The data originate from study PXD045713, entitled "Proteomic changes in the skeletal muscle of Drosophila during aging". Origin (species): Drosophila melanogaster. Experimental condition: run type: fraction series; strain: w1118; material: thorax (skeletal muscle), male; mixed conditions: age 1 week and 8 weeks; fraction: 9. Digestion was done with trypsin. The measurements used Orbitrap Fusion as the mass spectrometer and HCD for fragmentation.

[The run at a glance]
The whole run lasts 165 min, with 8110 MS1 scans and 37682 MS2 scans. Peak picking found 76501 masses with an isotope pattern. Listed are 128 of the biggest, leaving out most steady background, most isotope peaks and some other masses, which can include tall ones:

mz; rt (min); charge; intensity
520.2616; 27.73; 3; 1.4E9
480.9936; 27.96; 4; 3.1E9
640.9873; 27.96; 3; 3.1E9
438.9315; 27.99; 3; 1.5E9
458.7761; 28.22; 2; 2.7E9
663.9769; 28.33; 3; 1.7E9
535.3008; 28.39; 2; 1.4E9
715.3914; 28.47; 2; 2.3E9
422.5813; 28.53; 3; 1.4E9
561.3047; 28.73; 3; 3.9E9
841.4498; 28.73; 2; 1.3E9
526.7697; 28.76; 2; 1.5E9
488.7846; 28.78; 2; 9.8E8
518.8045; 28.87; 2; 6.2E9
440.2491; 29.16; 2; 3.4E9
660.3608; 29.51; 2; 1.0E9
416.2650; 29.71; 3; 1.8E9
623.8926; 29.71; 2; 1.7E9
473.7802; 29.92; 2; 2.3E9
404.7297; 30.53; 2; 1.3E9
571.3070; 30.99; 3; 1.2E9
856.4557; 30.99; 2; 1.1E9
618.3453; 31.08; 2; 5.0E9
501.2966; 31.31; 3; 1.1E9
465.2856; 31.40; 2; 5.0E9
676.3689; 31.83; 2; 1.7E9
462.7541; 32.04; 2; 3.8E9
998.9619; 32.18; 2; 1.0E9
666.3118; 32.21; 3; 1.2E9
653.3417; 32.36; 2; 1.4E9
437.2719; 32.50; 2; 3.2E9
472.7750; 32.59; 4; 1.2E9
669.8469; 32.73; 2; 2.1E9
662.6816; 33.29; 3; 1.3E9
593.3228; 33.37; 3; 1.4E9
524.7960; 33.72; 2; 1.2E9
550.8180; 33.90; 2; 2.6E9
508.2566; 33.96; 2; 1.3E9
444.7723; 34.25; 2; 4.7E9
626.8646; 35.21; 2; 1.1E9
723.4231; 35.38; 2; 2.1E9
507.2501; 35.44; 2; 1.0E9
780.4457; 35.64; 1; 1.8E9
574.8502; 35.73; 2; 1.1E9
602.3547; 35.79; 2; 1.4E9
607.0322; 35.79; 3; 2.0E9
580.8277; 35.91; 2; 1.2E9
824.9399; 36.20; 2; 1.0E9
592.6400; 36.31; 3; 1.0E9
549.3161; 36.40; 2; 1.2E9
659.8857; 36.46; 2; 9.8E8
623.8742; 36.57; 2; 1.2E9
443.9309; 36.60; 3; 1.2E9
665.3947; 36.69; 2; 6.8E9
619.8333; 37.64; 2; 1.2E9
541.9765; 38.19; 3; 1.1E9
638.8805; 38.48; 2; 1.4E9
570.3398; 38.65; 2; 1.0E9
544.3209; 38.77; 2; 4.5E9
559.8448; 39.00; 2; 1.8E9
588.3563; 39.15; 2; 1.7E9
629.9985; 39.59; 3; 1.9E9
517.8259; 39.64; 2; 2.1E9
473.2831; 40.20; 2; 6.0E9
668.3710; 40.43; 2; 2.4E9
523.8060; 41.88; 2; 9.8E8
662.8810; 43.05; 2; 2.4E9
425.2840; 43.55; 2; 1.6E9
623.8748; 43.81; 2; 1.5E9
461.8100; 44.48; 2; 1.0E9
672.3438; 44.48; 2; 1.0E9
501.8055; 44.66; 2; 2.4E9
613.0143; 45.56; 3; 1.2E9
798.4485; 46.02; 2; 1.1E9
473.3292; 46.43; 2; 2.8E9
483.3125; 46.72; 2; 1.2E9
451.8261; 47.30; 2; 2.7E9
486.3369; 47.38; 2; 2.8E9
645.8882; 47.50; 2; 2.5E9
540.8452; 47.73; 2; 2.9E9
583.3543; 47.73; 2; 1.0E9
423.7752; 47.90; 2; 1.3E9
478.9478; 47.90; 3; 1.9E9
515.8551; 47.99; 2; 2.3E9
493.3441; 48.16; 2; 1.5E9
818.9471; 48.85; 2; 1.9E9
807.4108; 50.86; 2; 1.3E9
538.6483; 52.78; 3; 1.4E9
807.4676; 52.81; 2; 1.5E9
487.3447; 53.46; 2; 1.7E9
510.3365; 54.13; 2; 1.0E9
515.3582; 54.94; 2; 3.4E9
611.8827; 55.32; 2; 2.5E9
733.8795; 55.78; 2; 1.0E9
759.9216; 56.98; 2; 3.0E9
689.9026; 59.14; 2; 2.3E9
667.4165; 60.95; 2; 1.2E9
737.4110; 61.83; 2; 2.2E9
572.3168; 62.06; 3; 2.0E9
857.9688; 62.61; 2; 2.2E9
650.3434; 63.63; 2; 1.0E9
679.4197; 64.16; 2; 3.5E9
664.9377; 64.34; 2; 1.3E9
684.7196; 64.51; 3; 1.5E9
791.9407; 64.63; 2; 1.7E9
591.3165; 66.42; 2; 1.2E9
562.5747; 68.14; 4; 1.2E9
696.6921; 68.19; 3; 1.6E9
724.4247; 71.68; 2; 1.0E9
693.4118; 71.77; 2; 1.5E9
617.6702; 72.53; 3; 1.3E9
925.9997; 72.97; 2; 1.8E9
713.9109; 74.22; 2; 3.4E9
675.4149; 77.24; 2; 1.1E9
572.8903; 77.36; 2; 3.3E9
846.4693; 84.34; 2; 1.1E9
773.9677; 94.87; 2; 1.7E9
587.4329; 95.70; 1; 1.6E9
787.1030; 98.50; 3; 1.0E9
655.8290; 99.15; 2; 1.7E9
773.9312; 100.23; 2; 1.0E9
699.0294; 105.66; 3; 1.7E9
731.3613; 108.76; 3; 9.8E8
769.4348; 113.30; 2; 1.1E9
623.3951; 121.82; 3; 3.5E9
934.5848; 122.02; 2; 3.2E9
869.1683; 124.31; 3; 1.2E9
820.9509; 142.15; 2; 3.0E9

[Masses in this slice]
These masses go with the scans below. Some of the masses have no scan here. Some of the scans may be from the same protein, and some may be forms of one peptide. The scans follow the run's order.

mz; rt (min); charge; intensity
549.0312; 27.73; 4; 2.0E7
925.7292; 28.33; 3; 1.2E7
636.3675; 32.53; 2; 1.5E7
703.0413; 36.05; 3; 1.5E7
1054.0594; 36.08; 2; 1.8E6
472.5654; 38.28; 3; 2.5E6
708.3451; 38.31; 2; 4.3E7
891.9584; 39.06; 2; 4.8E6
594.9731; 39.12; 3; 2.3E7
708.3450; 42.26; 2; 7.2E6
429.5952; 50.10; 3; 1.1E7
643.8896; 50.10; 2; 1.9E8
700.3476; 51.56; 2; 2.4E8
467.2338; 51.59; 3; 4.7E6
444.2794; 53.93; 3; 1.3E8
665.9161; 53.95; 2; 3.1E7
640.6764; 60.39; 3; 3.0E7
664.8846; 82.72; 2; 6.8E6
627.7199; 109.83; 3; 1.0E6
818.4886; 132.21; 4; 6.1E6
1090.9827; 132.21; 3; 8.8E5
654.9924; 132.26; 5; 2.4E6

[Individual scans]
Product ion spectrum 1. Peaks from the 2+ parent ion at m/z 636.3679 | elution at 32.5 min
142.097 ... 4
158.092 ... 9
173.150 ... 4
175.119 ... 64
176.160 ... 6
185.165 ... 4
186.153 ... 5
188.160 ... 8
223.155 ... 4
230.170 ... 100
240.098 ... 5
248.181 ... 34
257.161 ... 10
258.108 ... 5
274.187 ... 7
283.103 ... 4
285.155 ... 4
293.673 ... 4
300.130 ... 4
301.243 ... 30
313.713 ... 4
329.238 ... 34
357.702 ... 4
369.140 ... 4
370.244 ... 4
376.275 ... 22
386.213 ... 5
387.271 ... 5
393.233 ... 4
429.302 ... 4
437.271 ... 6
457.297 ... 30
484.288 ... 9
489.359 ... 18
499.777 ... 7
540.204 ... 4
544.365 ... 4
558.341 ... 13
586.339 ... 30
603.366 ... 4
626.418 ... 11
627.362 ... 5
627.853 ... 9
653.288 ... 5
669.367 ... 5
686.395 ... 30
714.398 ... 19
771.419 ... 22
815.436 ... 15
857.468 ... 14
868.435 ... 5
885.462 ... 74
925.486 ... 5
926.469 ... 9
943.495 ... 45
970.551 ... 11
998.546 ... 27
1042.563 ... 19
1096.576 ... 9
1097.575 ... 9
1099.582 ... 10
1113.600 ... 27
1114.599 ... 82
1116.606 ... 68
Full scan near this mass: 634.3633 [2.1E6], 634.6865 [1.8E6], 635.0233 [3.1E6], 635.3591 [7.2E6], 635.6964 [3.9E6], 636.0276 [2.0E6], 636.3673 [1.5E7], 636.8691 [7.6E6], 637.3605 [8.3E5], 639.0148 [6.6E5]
Candidate peptides:
  (+229.16)-VQEQGNLVR, probability 99%
Source protein: Glycine--tRNA ligase (GlyRS, Q9VUK8)
Labelled peaks:
y1 175.119
y2 274.187
y3 387.271
y5 558.341
y6 686.395
y7 815.436
y8 943.495
b1 329.238
b2 457.297
b3 586.339
b4 714.398
b5 771.419
b6 885.462
b7 998.546
y1-NH3 158.092
y2-NH3 257.161
y3-NH3 370.244
y4-NH3 484.288
y6-NH3 669.367
y8-H2O 925.486
y8-NH3 926.469
b6-NH3 868.435
a1 301.243
a2 429.302
a6 857.468
a7 970.551
p-H2O++ 627.362
p-NH3++ 627.853
int. QE-H2O 240.098
int. QE 258.108
int. GNL 285.155
int. QGN 300.130
cleaved tag 230.170

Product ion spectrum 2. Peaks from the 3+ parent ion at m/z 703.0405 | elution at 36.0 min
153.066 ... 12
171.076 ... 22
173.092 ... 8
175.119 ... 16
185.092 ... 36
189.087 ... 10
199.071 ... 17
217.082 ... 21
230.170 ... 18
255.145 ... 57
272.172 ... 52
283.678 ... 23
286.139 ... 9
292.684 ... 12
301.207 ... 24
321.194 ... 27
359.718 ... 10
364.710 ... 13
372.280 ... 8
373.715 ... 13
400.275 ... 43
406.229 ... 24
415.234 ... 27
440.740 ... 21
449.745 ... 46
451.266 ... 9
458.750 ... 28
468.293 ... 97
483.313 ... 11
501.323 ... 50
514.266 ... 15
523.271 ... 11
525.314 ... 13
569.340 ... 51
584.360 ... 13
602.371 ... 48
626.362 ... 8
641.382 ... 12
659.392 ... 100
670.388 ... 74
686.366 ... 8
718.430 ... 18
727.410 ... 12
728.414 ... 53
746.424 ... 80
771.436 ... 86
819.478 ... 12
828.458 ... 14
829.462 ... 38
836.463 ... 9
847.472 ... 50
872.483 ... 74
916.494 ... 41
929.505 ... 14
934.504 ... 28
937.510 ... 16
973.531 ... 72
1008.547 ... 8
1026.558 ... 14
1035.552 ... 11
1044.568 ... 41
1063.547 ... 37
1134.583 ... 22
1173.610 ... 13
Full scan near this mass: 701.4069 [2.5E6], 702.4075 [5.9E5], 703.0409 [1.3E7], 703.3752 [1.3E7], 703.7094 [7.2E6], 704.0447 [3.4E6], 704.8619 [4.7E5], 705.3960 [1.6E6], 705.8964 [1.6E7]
Candidate peptides:
  (+229.16)-AVTTGSTSEATTTTTPVPR, probability 99%
Source protein: Mitochondrial thiamine pyrophosphate carrier (Tpc1, Q7K0L7)
Labelled peaks:
y1 175.119
y2 272.172
y4 468.293
y5 569.340
y6 670.388
y7 771.436
y8 872.483
y9 973.531
y10 1044.568
y11 1173.610
b1 301.207
b2 400.275
b3 501.323
b4 602.371
b5 659.392
b6 746.424
b7 847.472
b8 934.504
b9 1063.547
b10 1134.583
y2-NH3 255.145
y4-NH3 451.266
y10-H2O 1026.558
b3-H2O 483.313
b4-H2O 584.360
b5-H2O 641.382
b6-H2O 728.414
b7-H2O 829.462
b8-H2O 916.494
a2 372.280
a6 718.430
a7 819.478
a9 1035.552
int. ST-H2O 171.076
int. AT 173.092
int. ST 189.087
int. SE-H2O 199.071
int. SE 217.082
cleaved tag 230.170

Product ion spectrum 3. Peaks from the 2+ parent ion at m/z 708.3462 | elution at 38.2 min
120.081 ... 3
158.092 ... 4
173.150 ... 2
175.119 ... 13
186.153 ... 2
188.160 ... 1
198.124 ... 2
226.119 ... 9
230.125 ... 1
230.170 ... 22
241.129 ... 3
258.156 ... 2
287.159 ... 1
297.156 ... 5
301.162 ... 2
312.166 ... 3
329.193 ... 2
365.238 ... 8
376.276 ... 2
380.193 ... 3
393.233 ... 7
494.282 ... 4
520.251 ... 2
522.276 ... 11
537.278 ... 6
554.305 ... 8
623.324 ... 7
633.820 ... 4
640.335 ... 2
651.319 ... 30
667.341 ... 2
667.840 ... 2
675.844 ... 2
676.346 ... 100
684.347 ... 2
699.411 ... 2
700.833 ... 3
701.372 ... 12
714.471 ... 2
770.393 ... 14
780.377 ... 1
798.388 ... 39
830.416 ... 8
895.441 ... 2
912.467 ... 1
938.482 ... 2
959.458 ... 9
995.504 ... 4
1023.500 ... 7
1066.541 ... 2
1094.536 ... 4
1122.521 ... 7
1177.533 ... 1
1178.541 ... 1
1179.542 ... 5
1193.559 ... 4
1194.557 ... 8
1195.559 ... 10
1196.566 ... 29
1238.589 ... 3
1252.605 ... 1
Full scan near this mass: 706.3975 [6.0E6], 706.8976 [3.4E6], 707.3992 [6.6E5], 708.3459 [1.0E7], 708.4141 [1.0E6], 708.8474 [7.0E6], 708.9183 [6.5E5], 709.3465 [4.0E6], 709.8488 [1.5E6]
Candidate peptides:
  (+229.16)-YEEFPQAM(+15.99)R, probability 99%
Source protein: GH15296p (Scp1, Q8MSI2)
Labelled peaks:
y1 175.119
b1 393.233
b2 522.276
b3 651.319
b4 798.388
b5 895.441
b6 1023.500
b7 1094.536
y1-NH3 158.092
y2-CH4SO 258.156
y3-CH4SO 329.193
y5-CH4SO 554.305
y6-CH4SO 701.372
y7-CH4SO 830.416
y8-CH4SO 959.458
b4-H2O 780.377
a1 365.238
a2 494.282
a3 623.324
a4 770.393
a6 995.504
a7 1066.541
p-CH4SO++ 676.346
int. PQA 297.156
immonium F 120.081
cleaved tag 230.170

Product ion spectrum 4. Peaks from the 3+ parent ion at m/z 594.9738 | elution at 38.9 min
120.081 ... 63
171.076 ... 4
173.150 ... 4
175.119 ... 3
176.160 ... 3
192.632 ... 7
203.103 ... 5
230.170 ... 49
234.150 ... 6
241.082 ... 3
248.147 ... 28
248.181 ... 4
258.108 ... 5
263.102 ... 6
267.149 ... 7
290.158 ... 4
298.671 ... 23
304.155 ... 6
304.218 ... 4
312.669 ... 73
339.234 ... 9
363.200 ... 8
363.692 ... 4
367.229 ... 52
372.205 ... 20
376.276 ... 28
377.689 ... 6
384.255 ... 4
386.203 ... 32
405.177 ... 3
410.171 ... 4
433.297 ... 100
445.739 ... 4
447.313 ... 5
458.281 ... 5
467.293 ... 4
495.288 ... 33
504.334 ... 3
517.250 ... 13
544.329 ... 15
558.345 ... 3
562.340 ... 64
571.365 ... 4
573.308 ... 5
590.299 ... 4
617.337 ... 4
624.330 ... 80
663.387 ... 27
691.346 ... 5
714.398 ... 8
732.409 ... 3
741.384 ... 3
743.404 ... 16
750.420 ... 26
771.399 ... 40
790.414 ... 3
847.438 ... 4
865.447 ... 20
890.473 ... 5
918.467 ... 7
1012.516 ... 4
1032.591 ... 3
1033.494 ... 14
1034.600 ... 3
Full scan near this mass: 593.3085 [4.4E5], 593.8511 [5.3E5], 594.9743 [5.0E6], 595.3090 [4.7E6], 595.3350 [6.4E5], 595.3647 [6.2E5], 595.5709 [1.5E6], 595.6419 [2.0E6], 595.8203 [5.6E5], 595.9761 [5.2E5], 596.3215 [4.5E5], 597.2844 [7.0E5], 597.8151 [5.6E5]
Candidate peptides:
  (+229.16)-HQEFFDSTEGK(+229.16), probability 99%
Source protein: 5'-deoxynucleotidase HDDC2 (CG11050, Q8IGQ9)
Labelled peaks:
y1 376.276
y2 433.297
y3 562.340
y4 663.387
y5 750.420
y6 865.447
y7 1012.516
b1 367.229
b2 495.288
b2++ 248.147
b3 624.330
b3++ 312.669
b4 771.399
b4++ 386.203
b5 918.467
b6 1033.494
b6++ 517.250
y3-H2O 544.329
y5-H2O 732.409
y6-H2O 847.438
b3-NH3++ 304.155
b4-NH3++ 377.689
a1 339.234
a2 467.293
a4 743.404
a5 890.473
int. QE 258.108
int. FD 263.102
int. QEF 405.177
int. FFD 410.171
immonium F 120.081
cleaved tag 230.170

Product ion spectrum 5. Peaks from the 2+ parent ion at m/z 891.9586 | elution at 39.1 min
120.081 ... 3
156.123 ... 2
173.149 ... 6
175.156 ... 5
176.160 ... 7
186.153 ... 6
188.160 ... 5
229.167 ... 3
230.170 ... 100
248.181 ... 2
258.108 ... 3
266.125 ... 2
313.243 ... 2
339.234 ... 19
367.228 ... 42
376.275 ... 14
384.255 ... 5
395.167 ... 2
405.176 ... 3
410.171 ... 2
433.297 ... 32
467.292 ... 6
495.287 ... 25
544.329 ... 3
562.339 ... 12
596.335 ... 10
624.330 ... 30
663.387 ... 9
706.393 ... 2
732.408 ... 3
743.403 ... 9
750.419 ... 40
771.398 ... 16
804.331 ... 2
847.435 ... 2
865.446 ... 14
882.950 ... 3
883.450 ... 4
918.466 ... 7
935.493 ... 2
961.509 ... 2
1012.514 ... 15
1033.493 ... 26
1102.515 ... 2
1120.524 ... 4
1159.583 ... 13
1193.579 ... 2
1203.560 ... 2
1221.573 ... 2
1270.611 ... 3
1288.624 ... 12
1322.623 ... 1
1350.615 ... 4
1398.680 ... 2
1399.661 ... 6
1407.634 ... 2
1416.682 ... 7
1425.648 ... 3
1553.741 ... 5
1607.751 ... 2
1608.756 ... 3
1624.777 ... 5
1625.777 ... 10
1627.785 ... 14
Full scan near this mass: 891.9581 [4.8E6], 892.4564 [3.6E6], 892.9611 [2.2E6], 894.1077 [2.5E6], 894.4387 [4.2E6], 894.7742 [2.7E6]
Same neutral mass as scan 4, in a different charge state and at about the same time. Shared peaks include scan 4's b6, y1, y2, y3, y4, y5, y6 and y7.
Candidate peptides:
  (+229.16)-HQEFFDSTEGK(+229.16), probability 99%
Source protein: 5'-deoxynucleotidase HDDC2 (CG11050, Q8IGQ9)
Labelled peaks:
y1 376.275
y2 433.297
y3 562.339
y4 663.387
y5 750.419
y6 865.446
y7 1012.514
y8 1159.583
y9 1288.624
y10 1416.682
b1 367.228
b2 495.287
b3 624.330
b4 771.398
b5 918.466
b6 1033.493
b7 1120.524
b8 1221.573
b9 1350.615
b10 1407.634
y3-H2O 544.329
y5-H2O 732.408
y6-H2O 847.435
y9-H2O 1270.611
y10-H2O 1398.680
y10-NH3 1399.661
b7-H2O 1102.515
b8-H2O 1203.560
a1 339.234
a2 467.292
a3 596.335
a4 743.403
a8 1193.579
a9 1322.623
p-H2O++ 882.950
p-NH3++ 883.450
int. QE 258.108
int. QEF 405.176
int. FFD 410.171
immonium F 120.081
cleaved tag 230.170

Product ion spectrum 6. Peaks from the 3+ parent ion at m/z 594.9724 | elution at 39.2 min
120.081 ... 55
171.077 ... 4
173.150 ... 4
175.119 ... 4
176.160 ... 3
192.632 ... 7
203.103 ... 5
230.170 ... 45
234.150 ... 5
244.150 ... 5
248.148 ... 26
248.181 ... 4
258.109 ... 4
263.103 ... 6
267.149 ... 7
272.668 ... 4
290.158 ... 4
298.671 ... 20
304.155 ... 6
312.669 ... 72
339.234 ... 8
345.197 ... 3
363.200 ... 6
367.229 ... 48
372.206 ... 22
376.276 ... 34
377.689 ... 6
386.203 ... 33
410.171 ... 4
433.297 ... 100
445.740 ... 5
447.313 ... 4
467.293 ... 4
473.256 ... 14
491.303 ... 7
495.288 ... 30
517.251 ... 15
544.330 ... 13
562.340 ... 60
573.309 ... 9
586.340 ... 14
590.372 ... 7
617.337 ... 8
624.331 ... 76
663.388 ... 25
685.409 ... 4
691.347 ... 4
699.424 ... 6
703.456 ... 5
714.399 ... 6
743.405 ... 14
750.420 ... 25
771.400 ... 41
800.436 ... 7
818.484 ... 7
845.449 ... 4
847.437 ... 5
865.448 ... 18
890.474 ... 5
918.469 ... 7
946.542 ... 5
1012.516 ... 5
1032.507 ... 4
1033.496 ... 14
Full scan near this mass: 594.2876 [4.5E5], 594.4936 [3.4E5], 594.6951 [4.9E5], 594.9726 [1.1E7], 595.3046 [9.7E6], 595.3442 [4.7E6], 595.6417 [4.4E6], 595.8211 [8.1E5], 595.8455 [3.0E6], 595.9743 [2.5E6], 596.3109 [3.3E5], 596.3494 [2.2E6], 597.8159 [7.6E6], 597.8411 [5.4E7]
The same precursor as scan 4 and at about the same time. The peaks in common include scan 4's b6++, y1, y2, y3, y4, y5, y6 and y7.
Candidate peptides:
  (+229.16)-HQEFFDSTEGK(+229.16), probability 99%
Source protein: 5'-deoxynucleotidase HDDC2 (CG11050, Q8IGQ9)
Labelled peaks:
y1 376.276
y2 433.297
y3 562.340
y4 663.388
y5 750.420
y6 865.448
y7 1012.516
b1 367.229
b2 495.288
b2++ 248.148
b3 624.331
b3++ 312.669
b4 771.400
b4++ 386.203
b5 918.469
b6 1033.496
b6++ 517.251
y3-H2O 544.330
y3-H2O++ 272.668
y6-H2O 847.437
b3-NH3++ 304.155
b4-NH3++ 377.689
a1 339.234
a2 467.293
a4 743.405
a5 890.474
int. QE 258.109
int. FD 263.103
int. FFD 410.171
immonium F 120.081
cleaved tag 230.170

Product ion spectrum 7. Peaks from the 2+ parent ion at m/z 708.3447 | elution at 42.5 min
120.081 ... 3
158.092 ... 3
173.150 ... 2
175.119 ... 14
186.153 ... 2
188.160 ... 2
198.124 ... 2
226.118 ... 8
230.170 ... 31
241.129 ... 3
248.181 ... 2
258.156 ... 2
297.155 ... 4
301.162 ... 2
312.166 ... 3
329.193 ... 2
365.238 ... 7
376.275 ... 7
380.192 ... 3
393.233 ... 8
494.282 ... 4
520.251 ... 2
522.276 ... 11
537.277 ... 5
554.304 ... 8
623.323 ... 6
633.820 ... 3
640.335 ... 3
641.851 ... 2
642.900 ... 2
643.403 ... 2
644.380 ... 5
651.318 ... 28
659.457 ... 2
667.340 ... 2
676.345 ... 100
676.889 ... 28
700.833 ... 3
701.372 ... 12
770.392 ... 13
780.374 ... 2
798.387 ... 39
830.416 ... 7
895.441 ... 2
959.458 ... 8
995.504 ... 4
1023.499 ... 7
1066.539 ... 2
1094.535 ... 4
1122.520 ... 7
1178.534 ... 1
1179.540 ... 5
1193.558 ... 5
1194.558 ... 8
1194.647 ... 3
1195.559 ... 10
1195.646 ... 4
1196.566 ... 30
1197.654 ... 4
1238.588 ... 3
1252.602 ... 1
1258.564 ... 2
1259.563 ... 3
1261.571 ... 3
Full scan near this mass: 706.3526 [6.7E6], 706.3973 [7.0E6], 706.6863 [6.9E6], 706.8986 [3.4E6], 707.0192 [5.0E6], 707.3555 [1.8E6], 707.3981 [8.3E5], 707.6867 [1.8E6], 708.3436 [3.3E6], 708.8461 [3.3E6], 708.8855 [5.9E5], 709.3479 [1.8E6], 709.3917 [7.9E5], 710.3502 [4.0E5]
Same precursor as scan 3, but 4 min later. The peaks in common include scan 3's b1, b2, b3, b4, b5, b6, b7 and y1.
Candidate peptides:
  (+229.16)-YEEFPQAM(+15.99)R, probability 99%
Source protein: GH15296p (Scp1, Q8MSI2)
Labelled peaks:
y1 175.119
b1 393.233
b2 522.276
b3 651.318
b4 798.387
b5 895.441
b6 1023.499
b7 1094.535
y1-NH3 158.092
y2-CH4SO 258.156
y3-CH4SO 329.193
y5-CH4SO 554.304
y6-CH4SO 701.372
y7-CH4SO 830.416
y8-CH4SO 959.458
b4-H2O 780.374
a1 365.238
a2 494.282
a3 623.323
a4 770.392
a6 995.504
a7 1066.539
p-CH4SO++ 676.345
int. PQA 297.155
immonium F 120.081
cleaved tag 230.170

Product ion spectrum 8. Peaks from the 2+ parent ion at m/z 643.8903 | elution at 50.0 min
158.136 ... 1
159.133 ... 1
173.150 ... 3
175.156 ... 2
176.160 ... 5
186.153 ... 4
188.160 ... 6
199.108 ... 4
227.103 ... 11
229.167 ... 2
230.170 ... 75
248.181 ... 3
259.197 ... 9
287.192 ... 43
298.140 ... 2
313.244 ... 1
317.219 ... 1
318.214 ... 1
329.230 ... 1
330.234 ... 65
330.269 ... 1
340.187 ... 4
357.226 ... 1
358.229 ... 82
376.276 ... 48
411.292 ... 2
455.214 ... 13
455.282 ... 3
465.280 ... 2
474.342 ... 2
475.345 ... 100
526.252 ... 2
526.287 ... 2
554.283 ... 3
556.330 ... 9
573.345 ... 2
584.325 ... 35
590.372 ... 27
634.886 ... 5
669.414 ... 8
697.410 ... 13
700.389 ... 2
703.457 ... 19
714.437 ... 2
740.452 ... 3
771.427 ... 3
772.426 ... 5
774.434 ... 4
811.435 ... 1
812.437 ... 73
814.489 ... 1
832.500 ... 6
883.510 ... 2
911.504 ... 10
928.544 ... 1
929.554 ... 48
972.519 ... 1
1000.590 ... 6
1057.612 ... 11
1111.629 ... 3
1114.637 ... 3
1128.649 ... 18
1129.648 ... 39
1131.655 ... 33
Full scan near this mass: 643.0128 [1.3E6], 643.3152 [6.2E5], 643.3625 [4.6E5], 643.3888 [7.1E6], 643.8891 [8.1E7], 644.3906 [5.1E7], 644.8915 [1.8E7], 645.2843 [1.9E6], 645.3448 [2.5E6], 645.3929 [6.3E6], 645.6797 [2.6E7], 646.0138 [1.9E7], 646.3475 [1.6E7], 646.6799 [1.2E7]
Candidate peptides:
  (+229.16)-GAPEIDVK(+229.16), probability 99%
Source protein: Glycine--tRNA ligase (GlyRS, Q9VUK8)
Labelled peaks:
y1 376.276
y2 475.345
y3 590.372
y4 703.457
y5 832.500
y6 929.554
y6++ 465.280
y7 1000.590
b1 287.192
b2 358.229
b3 455.282
b4 584.325
b5 697.410
b6 812.437
b7 911.504
y3-NH3 573.345
y5-H2O 814.489
a1 259.197
a2 330.234
a4 556.330
a5 669.414
a7 883.510
p-H2O++ 634.886
int. PE-CO 199.108
int. PE 227.103
int. APE 298.140
int. PEI 340.187
int. PEID 455.214
int. PEIDV 554.283
cleaved tag 230.170

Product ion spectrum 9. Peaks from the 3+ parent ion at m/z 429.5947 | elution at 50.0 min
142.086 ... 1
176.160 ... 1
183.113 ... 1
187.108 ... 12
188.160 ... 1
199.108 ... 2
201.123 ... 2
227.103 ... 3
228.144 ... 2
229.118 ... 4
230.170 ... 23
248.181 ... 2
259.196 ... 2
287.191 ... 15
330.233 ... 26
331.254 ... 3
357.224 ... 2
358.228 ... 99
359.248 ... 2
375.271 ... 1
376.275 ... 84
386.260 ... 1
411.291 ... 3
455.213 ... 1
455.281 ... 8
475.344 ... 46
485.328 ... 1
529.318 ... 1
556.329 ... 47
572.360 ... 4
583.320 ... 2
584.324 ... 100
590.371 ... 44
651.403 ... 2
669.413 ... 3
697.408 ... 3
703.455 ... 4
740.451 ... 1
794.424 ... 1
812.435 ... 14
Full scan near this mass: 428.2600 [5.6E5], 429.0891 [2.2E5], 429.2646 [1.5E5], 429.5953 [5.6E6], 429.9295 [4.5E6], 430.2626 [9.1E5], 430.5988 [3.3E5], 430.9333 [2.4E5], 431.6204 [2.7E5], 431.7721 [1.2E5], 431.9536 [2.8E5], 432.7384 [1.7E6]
The same neutral mass as scan 8, at another charge and at about the same time. The peaks in common include scan 8's b3, b4, b5, b6, y1, y2, y3 and y4.
Candidate peptides:
  (+229.16)-GAPEIDVK(+229.16), probability 99%
Source protein: Glycine--tRNA ligase (GlyRS, Q9VUK8)
Labelled peaks:
y1 376.275
y2 475.344
y3 590.371
y4 703.455
b1 287.191
b2 358.228
b3 455.281
b4 584.324
b5 697.408
b6 812.435
y1-NH3 359.248
y3-H2O 572.360
b6-H2O 794.424
a1 259.196
a2 330.233
a4 556.329
a5 669.413
int. PE-CO 199.108
int. ID-CO 201.123
int. PE 227.103
int. ID 229.118
int. PEID 455.213
cleaved tag 230.170

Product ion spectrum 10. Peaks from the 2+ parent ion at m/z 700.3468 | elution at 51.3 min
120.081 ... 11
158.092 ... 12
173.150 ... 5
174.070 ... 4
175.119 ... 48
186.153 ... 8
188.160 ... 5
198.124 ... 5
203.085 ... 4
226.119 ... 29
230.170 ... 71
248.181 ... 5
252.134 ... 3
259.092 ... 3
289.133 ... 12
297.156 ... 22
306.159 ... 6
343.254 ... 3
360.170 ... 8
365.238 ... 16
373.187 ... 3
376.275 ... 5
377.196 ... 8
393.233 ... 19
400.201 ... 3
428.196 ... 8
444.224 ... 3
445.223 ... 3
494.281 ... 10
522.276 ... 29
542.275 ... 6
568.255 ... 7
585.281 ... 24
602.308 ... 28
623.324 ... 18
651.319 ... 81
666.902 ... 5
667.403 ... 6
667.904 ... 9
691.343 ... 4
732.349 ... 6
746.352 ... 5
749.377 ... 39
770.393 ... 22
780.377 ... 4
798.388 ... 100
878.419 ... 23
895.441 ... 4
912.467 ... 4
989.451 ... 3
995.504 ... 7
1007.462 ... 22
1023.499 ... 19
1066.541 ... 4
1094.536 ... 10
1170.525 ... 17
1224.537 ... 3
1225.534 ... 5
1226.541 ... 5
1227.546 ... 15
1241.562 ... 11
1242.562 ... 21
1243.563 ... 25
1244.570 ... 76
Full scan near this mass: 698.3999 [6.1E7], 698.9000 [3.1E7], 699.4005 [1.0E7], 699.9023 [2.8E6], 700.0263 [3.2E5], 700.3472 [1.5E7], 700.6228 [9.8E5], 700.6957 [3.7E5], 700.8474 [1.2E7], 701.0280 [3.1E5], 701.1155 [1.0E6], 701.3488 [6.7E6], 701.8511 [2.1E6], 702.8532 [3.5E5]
Against scan 7, this peptide measures about 16.00 Da lighter. Shared peaks include that scan's b1, b2, b3, b4, b5, b6, b7 and y1.
Candidate peptides:
  (+229.16)-YEEFPQAMR, probability 99%
Source protein: GH15296p (Scp1, Q8MSI2)
Labelled peaks:
y1 175.119
y2 306.159
y3 377.196
y5 602.308
y6 749.377
y7 878.419
y8 1007.462
b1 393.233
b2 522.276
b3 651.319
b4 798.388
b5 895.441
b6 1023.499
b7 1094.536
y1-NH3 158.092
y2-NH3 289.133
y3-NH3 360.170
y5-NH3 585.281
y6-NH3 732.349
y8-H2O 989.451
b4-H2O 780.377
a1 365.238
a2 494.281
a3 623.324
a4 770.393
a6 995.504
a7 1066.541
p-H2O++ 691.343
int. PQ-CO 198.124
int. AM 203.085
int. PQ 226.119
int. EE 259.092
int. PQA 297.156
int. FPQ 373.187
int. PQAM 428.196
int. FPQA 444.224
immonium F 120.081
cleaved tag 230.170

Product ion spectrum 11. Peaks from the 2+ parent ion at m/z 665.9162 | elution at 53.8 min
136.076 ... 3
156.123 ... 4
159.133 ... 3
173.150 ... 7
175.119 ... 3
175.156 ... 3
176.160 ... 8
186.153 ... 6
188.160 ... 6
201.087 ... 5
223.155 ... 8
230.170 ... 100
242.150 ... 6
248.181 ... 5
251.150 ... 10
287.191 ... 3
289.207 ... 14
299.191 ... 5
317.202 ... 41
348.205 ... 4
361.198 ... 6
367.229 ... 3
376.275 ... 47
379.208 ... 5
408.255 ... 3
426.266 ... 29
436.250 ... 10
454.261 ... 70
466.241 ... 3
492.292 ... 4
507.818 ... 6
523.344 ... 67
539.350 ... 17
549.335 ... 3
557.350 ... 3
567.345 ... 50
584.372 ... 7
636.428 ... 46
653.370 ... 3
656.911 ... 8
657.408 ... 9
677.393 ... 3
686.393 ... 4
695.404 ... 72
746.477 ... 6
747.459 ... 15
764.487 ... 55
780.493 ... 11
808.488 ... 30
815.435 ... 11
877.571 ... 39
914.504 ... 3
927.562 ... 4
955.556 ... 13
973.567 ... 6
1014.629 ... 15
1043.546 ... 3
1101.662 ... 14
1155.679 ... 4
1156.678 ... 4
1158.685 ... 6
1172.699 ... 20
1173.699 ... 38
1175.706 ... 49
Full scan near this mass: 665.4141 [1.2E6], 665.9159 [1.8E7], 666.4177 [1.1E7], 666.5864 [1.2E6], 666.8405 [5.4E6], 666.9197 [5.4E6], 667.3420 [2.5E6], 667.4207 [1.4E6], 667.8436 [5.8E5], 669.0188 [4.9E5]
Candidate peptides:
  (+229.16)-SHLQIFK(+229.16), probability 99%
Source protein: Maltase A1 (Mal-A1, P07190)
Labelled peaks:
y1 376.275
y2 523.344
y3 636.428
y4 764.487
y5 877.571
y6 1014.629
y6++ 507.818
b1 317.202
b2 454.261
b3 567.345
b4 695.404
b4++ 348.205
b5 808.488
b6 955.556
y4-H2O 746.477
y4-NH3 747.459
b2-H2O 436.250
b3-H2O 549.335
b4-H2O 677.393
a1 289.207
a2 426.266
a3 539.350
a5 780.493
a6 927.562
p-H2O++ 656.911
p-NH3++ 657.408
int. HL-CO 223.155
int. LQ 242.150
int. HL 251.150
int. HLQ 379.208
int. HLQI 492.292
cleaved tag 230.170

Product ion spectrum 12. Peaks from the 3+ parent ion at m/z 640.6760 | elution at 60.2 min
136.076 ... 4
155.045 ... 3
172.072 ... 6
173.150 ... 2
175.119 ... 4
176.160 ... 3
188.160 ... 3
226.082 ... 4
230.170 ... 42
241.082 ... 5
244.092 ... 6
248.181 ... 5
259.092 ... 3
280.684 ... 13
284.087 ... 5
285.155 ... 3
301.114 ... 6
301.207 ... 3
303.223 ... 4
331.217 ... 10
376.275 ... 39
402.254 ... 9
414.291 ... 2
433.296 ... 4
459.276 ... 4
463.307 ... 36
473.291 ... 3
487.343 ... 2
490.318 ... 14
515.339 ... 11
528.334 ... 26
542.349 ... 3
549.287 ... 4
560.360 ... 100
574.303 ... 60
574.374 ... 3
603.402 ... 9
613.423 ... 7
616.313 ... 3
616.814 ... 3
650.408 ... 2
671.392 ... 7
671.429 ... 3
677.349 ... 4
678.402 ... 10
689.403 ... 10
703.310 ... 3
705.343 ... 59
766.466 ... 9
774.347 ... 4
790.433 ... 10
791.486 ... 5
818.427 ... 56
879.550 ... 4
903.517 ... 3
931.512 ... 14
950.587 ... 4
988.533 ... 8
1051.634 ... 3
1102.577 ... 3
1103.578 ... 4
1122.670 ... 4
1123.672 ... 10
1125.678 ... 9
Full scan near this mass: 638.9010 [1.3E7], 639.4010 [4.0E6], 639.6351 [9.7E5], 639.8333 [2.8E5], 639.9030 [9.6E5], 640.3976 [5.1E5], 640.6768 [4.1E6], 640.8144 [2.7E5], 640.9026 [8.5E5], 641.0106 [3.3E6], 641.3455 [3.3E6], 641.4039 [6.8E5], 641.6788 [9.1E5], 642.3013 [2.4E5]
Candidate peptides:
  (+229.16)-TQDMLLGNEEPSK(+229.16), probability 99%
Source protein: COP9 signalosome complex subunit 7 (CSN7, Q9V4S8)
Labelled peaks:
y1 376.275
y2 463.307
y3 560.360
y3++ 280.684
y4 689.403
b1 331.217
b2 459.276
b3 574.303
b4 705.343
b5 818.427
b6 931.512
b7 988.533
b8 1102.577
y3-H2O 542.349
y4-H2O 671.392
a1 303.223
a4 677.349
a5 790.433
a6 903.517
int. GN 172.072
int. EE-H2O 241.082
int. QD 244.092
int. EE 259.092
int. LGN 285.155
int. GNE 301.114
cleaved tag 230.170
b8 13C 1103.578
Likely also present: (+229.16)-TALYIGGK(+229.16)/2 at m/z 640.90, with b2 402.254, y2 433.296, y3 490.318, b3 515.339, y4 603.402, b4 678.402, y5 766.466, b5 791.486, y6 879.550, y7 950.587

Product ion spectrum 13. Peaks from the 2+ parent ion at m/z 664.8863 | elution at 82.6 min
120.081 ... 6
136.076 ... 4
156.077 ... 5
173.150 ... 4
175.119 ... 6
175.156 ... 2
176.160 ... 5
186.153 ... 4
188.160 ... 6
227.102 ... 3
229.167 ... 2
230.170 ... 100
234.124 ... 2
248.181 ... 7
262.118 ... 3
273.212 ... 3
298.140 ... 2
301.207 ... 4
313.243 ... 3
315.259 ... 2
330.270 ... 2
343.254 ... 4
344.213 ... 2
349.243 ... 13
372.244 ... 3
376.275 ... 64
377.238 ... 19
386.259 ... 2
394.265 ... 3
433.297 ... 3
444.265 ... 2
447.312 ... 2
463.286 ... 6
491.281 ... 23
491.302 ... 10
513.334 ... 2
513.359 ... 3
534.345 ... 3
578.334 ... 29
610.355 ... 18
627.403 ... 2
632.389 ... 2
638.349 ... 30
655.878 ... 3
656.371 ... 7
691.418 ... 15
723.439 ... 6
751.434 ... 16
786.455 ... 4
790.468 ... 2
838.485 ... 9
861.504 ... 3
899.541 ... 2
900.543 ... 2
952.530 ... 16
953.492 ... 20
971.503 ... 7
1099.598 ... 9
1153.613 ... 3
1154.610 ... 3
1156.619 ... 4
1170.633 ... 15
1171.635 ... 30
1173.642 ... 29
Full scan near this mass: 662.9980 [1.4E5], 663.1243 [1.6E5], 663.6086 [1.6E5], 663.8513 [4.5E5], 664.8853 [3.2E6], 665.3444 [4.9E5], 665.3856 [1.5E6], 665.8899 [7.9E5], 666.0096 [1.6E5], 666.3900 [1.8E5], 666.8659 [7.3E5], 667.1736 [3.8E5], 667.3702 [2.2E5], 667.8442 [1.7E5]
Candidate peptides:
  (+229.16)-FNFISDK(+229.16), probability 99%
Source protein: GM01209p (CG6479, Q95SF0)
Labelled peaks:
y1 376.275
y2 491.302
y3 578.334
y4 691.418
y5 838.485
y6 952.530
b1 377.238
b2 491.281
b3 638.349
b4 751.434
b6 953.492
a1 349.243
a2 463.286
a3 610.355
a4 723.439
p-H2O++ 655.878
p-NH3++ 656.371
int. NF-CO 234.124
int. NF 262.118
immonium F 120.081
cleaved tag 230.170

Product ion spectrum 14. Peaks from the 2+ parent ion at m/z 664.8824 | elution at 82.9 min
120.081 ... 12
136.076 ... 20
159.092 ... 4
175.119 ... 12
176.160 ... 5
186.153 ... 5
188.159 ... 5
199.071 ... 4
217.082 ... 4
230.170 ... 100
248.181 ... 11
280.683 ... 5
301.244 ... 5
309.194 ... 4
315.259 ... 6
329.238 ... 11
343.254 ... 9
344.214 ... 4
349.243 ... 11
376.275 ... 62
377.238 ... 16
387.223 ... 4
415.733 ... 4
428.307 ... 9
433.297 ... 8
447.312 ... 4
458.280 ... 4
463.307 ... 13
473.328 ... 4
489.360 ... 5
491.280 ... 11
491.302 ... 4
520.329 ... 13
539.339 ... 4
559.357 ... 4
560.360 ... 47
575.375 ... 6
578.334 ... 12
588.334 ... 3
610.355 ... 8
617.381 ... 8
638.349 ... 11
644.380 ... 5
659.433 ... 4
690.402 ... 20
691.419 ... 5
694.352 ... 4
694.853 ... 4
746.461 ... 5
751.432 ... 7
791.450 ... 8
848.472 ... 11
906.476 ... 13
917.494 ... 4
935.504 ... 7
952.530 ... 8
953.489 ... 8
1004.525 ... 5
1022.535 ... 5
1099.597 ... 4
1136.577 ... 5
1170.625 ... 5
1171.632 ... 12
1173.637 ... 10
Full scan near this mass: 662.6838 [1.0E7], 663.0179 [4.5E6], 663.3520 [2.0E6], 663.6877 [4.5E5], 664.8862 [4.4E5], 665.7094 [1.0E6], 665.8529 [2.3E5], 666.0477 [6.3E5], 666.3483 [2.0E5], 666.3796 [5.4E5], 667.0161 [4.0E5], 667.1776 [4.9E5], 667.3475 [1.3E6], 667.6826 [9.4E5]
The same precursor as scan 13 and at about the same time. The peaks in common include scan 13's b3, b4, b6, y1, y2, y3, y4 and y6.
Candidate peptides:
  (+229.16)-FNFISDK(+229.16), probability 99%
Source protein: GM01209p (CG6479, Q95SF0)
Labelled peaks:
y1 376.275
y2 491.302
y3 578.334
y4 691.419
y6 952.530
b1 377.238
b2 491.280
b3 638.349
b4 751.432
b6 953.489
y6-NH3 935.504
a1 349.243
a3 610.355
immonium F 120.081
cleaved tag 230.170

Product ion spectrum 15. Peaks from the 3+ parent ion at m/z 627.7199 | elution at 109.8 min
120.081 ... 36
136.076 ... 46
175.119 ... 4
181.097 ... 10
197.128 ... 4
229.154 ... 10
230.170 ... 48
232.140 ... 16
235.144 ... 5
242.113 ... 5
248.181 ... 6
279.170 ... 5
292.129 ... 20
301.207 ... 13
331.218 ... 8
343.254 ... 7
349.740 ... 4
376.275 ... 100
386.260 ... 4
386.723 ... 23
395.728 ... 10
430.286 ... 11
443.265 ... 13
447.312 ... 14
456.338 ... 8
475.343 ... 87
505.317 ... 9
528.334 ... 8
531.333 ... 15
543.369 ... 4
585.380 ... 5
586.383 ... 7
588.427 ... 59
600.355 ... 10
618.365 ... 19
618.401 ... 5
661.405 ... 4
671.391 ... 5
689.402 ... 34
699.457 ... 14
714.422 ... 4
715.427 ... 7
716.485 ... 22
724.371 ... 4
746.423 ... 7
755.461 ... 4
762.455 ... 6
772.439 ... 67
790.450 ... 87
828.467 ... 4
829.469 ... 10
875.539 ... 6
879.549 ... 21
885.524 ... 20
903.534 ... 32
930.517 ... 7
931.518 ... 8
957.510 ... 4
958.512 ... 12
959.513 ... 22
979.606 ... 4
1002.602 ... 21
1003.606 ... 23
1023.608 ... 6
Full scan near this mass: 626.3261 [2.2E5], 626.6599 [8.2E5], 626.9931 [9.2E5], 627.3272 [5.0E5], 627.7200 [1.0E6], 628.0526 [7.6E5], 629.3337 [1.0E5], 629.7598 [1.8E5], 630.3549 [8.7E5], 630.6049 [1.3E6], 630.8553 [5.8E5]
Candidate peptides:
  (+229.16)-TVTSATIVYQLVK(+229.16), probability 99%
Source protein: Regulator of nonsense transcripts 1 homolog (Upf1, Q9VYS3)
Labelled peaks:
y1 376.275
y2 475.343
y3 588.427
y4 716.485
y5 879.549
b1 331.218
b2 430.286
b3 531.333
b4 618.365
b5 689.402
b6 790.450
b7 903.534
b8 1002.602
y4-NH3 699.457
b4-H2O 600.355
b5-H2O 671.391
b6-H2O 772.439
b7-H2O 885.524
a5 661.405
a6 762.455
a7 875.539
int. YQ 292.129
immonium Y 136.076
cleaved tag 230.170
b8 13C 1003.606

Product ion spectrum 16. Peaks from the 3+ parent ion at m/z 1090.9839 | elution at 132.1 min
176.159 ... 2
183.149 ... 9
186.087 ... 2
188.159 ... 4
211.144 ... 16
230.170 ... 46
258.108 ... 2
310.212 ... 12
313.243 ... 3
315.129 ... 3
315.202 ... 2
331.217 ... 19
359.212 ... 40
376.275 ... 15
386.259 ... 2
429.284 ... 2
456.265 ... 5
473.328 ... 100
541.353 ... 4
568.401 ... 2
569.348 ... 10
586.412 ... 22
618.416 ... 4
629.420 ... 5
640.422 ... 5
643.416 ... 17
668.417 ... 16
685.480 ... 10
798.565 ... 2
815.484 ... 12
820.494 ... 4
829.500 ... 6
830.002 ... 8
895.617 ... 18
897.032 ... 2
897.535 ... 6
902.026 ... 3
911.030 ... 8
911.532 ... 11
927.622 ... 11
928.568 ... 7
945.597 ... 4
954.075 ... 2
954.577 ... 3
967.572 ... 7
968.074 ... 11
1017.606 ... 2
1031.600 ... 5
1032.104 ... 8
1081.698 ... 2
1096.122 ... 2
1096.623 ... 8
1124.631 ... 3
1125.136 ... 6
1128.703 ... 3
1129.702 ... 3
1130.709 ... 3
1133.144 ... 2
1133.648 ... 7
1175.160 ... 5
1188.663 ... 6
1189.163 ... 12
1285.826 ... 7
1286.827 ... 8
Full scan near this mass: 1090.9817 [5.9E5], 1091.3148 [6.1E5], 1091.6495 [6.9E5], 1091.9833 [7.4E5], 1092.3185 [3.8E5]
Candidate peptides:
  (+229.16)-EPLVFLK(+229.16)PTSSYLQEGQPIVLPK(+229.16), probability 99%
Source protein: oxaloacetate tautomerase (Q1EC44)
Labelled peaks:
y1 376.275
y2 473.328
y3 586.412
y4 685.480
y5 798.565
y6 895.617
b1 359.212
b2 456.265
b3 569.348
b4 668.417
b5 815.484
b6 928.568
b7 1285.826
b7++ 643.416
b11++ 829.500
b12++ 911.030
b13++ 967.572
b14++ 1031.600
b15++ 1096.122
b16++ 1124.631
b17++ 1188.663
y3-H2O 568.401
b11-H2O++ 820.494
b12-H2O++ 902.026
a1 331.217
a3 541.353
a4 640.422
int. PL-CO 183.149
int. GQ 186.087
int. PL 211.144
int. QE 258.108
int. PLV 310.212
int. QEG 315.129
int. FLK(+229.16) 618.416
int. PLVFLK(+229.16) 927.622
cleaved tag 230.170
b11++ 13C 830.002
b12++ 13C 911.532
b13++ 13C 968.074
b14++ 13C 1032.104
b16++ 13C 1125.136
b17++ 13C 1189.163
b7 13C 1286.827

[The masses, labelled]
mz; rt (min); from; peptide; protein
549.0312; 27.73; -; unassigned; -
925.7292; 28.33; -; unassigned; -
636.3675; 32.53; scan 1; (+229.16)-VQEQGNLVR; GlyRS
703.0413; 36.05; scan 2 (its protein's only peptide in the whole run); (+229.16)-AVTTGSTSEATTTTTPVPR; Tpc1 (rests on one peptide)
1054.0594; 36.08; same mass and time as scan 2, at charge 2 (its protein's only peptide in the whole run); (+229.16)-AVTTGSTSEATTTTTPVPR; Tpc1 (rests on one peptide)
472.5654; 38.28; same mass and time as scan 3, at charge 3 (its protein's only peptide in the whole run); (+229.16)-YEEFPQAM(+15.99)R; Scp1 (rests on one peptide)
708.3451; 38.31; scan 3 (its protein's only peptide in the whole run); (+229.16)-YEEFPQAM(+15.99)R; Scp1 (rests on one peptide)
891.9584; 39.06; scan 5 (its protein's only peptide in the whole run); (+229.16)-HQEFFDSTEGK(+229.16); 5'-deoxynucleotidase HDDC2 (Q8IGQ9) (rests on one peptide)
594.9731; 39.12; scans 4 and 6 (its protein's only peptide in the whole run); (+229.16)-HQEFFDSTEGK(+229.16); 5'-deoxynucleotidase HDDC2 (Q8IGQ9) (rests on one peptide)
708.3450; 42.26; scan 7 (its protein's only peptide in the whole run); (+229.16)-YEEFPQAM(+15.99)R; Scp1 (rests on one peptide)
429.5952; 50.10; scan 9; (+229.16)-GAPEIDVK(+229.16); GlyRS
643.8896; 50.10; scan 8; (+229.16)-GAPEIDVK(+229.16); GlyRS
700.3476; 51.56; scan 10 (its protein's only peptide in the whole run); (+229.16)-YEEFPQAMR; Scp1 (rests on one peptide)
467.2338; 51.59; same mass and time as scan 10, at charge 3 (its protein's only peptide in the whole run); (+229.16)-YEEFPQAMR; Scp1 (rests on one peptide)
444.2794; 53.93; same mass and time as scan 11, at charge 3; (+229.16)-SHLQIFK(+229.16); Mal-A1
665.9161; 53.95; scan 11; (+229.16)-SHLQIFK(+229.16); Mal-A1
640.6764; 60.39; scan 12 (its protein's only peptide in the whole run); (+229.16)-TQDMLLGNEEPSK(+229.16); CSN7 (rests on one peptide)
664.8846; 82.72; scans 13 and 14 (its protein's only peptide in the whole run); (+229.16)-FNFISDK(+229.16); GM01209p (Q95SF0) (rests on one peptide)
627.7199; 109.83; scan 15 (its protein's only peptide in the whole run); (+229.16)-TVTSATIVYQLVK(+229.16); Upf1 (rests on one peptide)
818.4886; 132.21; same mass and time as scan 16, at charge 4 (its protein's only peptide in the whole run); (+229.16)-EPLVFLK(+229.16)PTSSYLQEGQPIVLPK(+229.16); oxaloacetate tautomerase (Q1EC44) (rests on one peptide)
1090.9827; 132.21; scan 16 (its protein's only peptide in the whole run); (+229.16)-EPLVFLK(+229.16)PTSSYLQEGQPIVLPK(+229.16); oxaloacetate tautomerase (Q1EC44) (rests on one peptide)
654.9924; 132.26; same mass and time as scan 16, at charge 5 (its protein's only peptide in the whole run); (+229.16)-EPLVFLK(+229.16)PTSSYLQEGQPIVLPK(+229.16); oxaloacetate tautomerase (Q1EC44) (rests on one peptide)

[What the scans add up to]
- Scans 1, 8 and 9: 2 peptides of Glycine--tRNA ligase (GlyRS, Q9VUK8). These scans cover residues 103-111 and 117-124 of its 765 residues.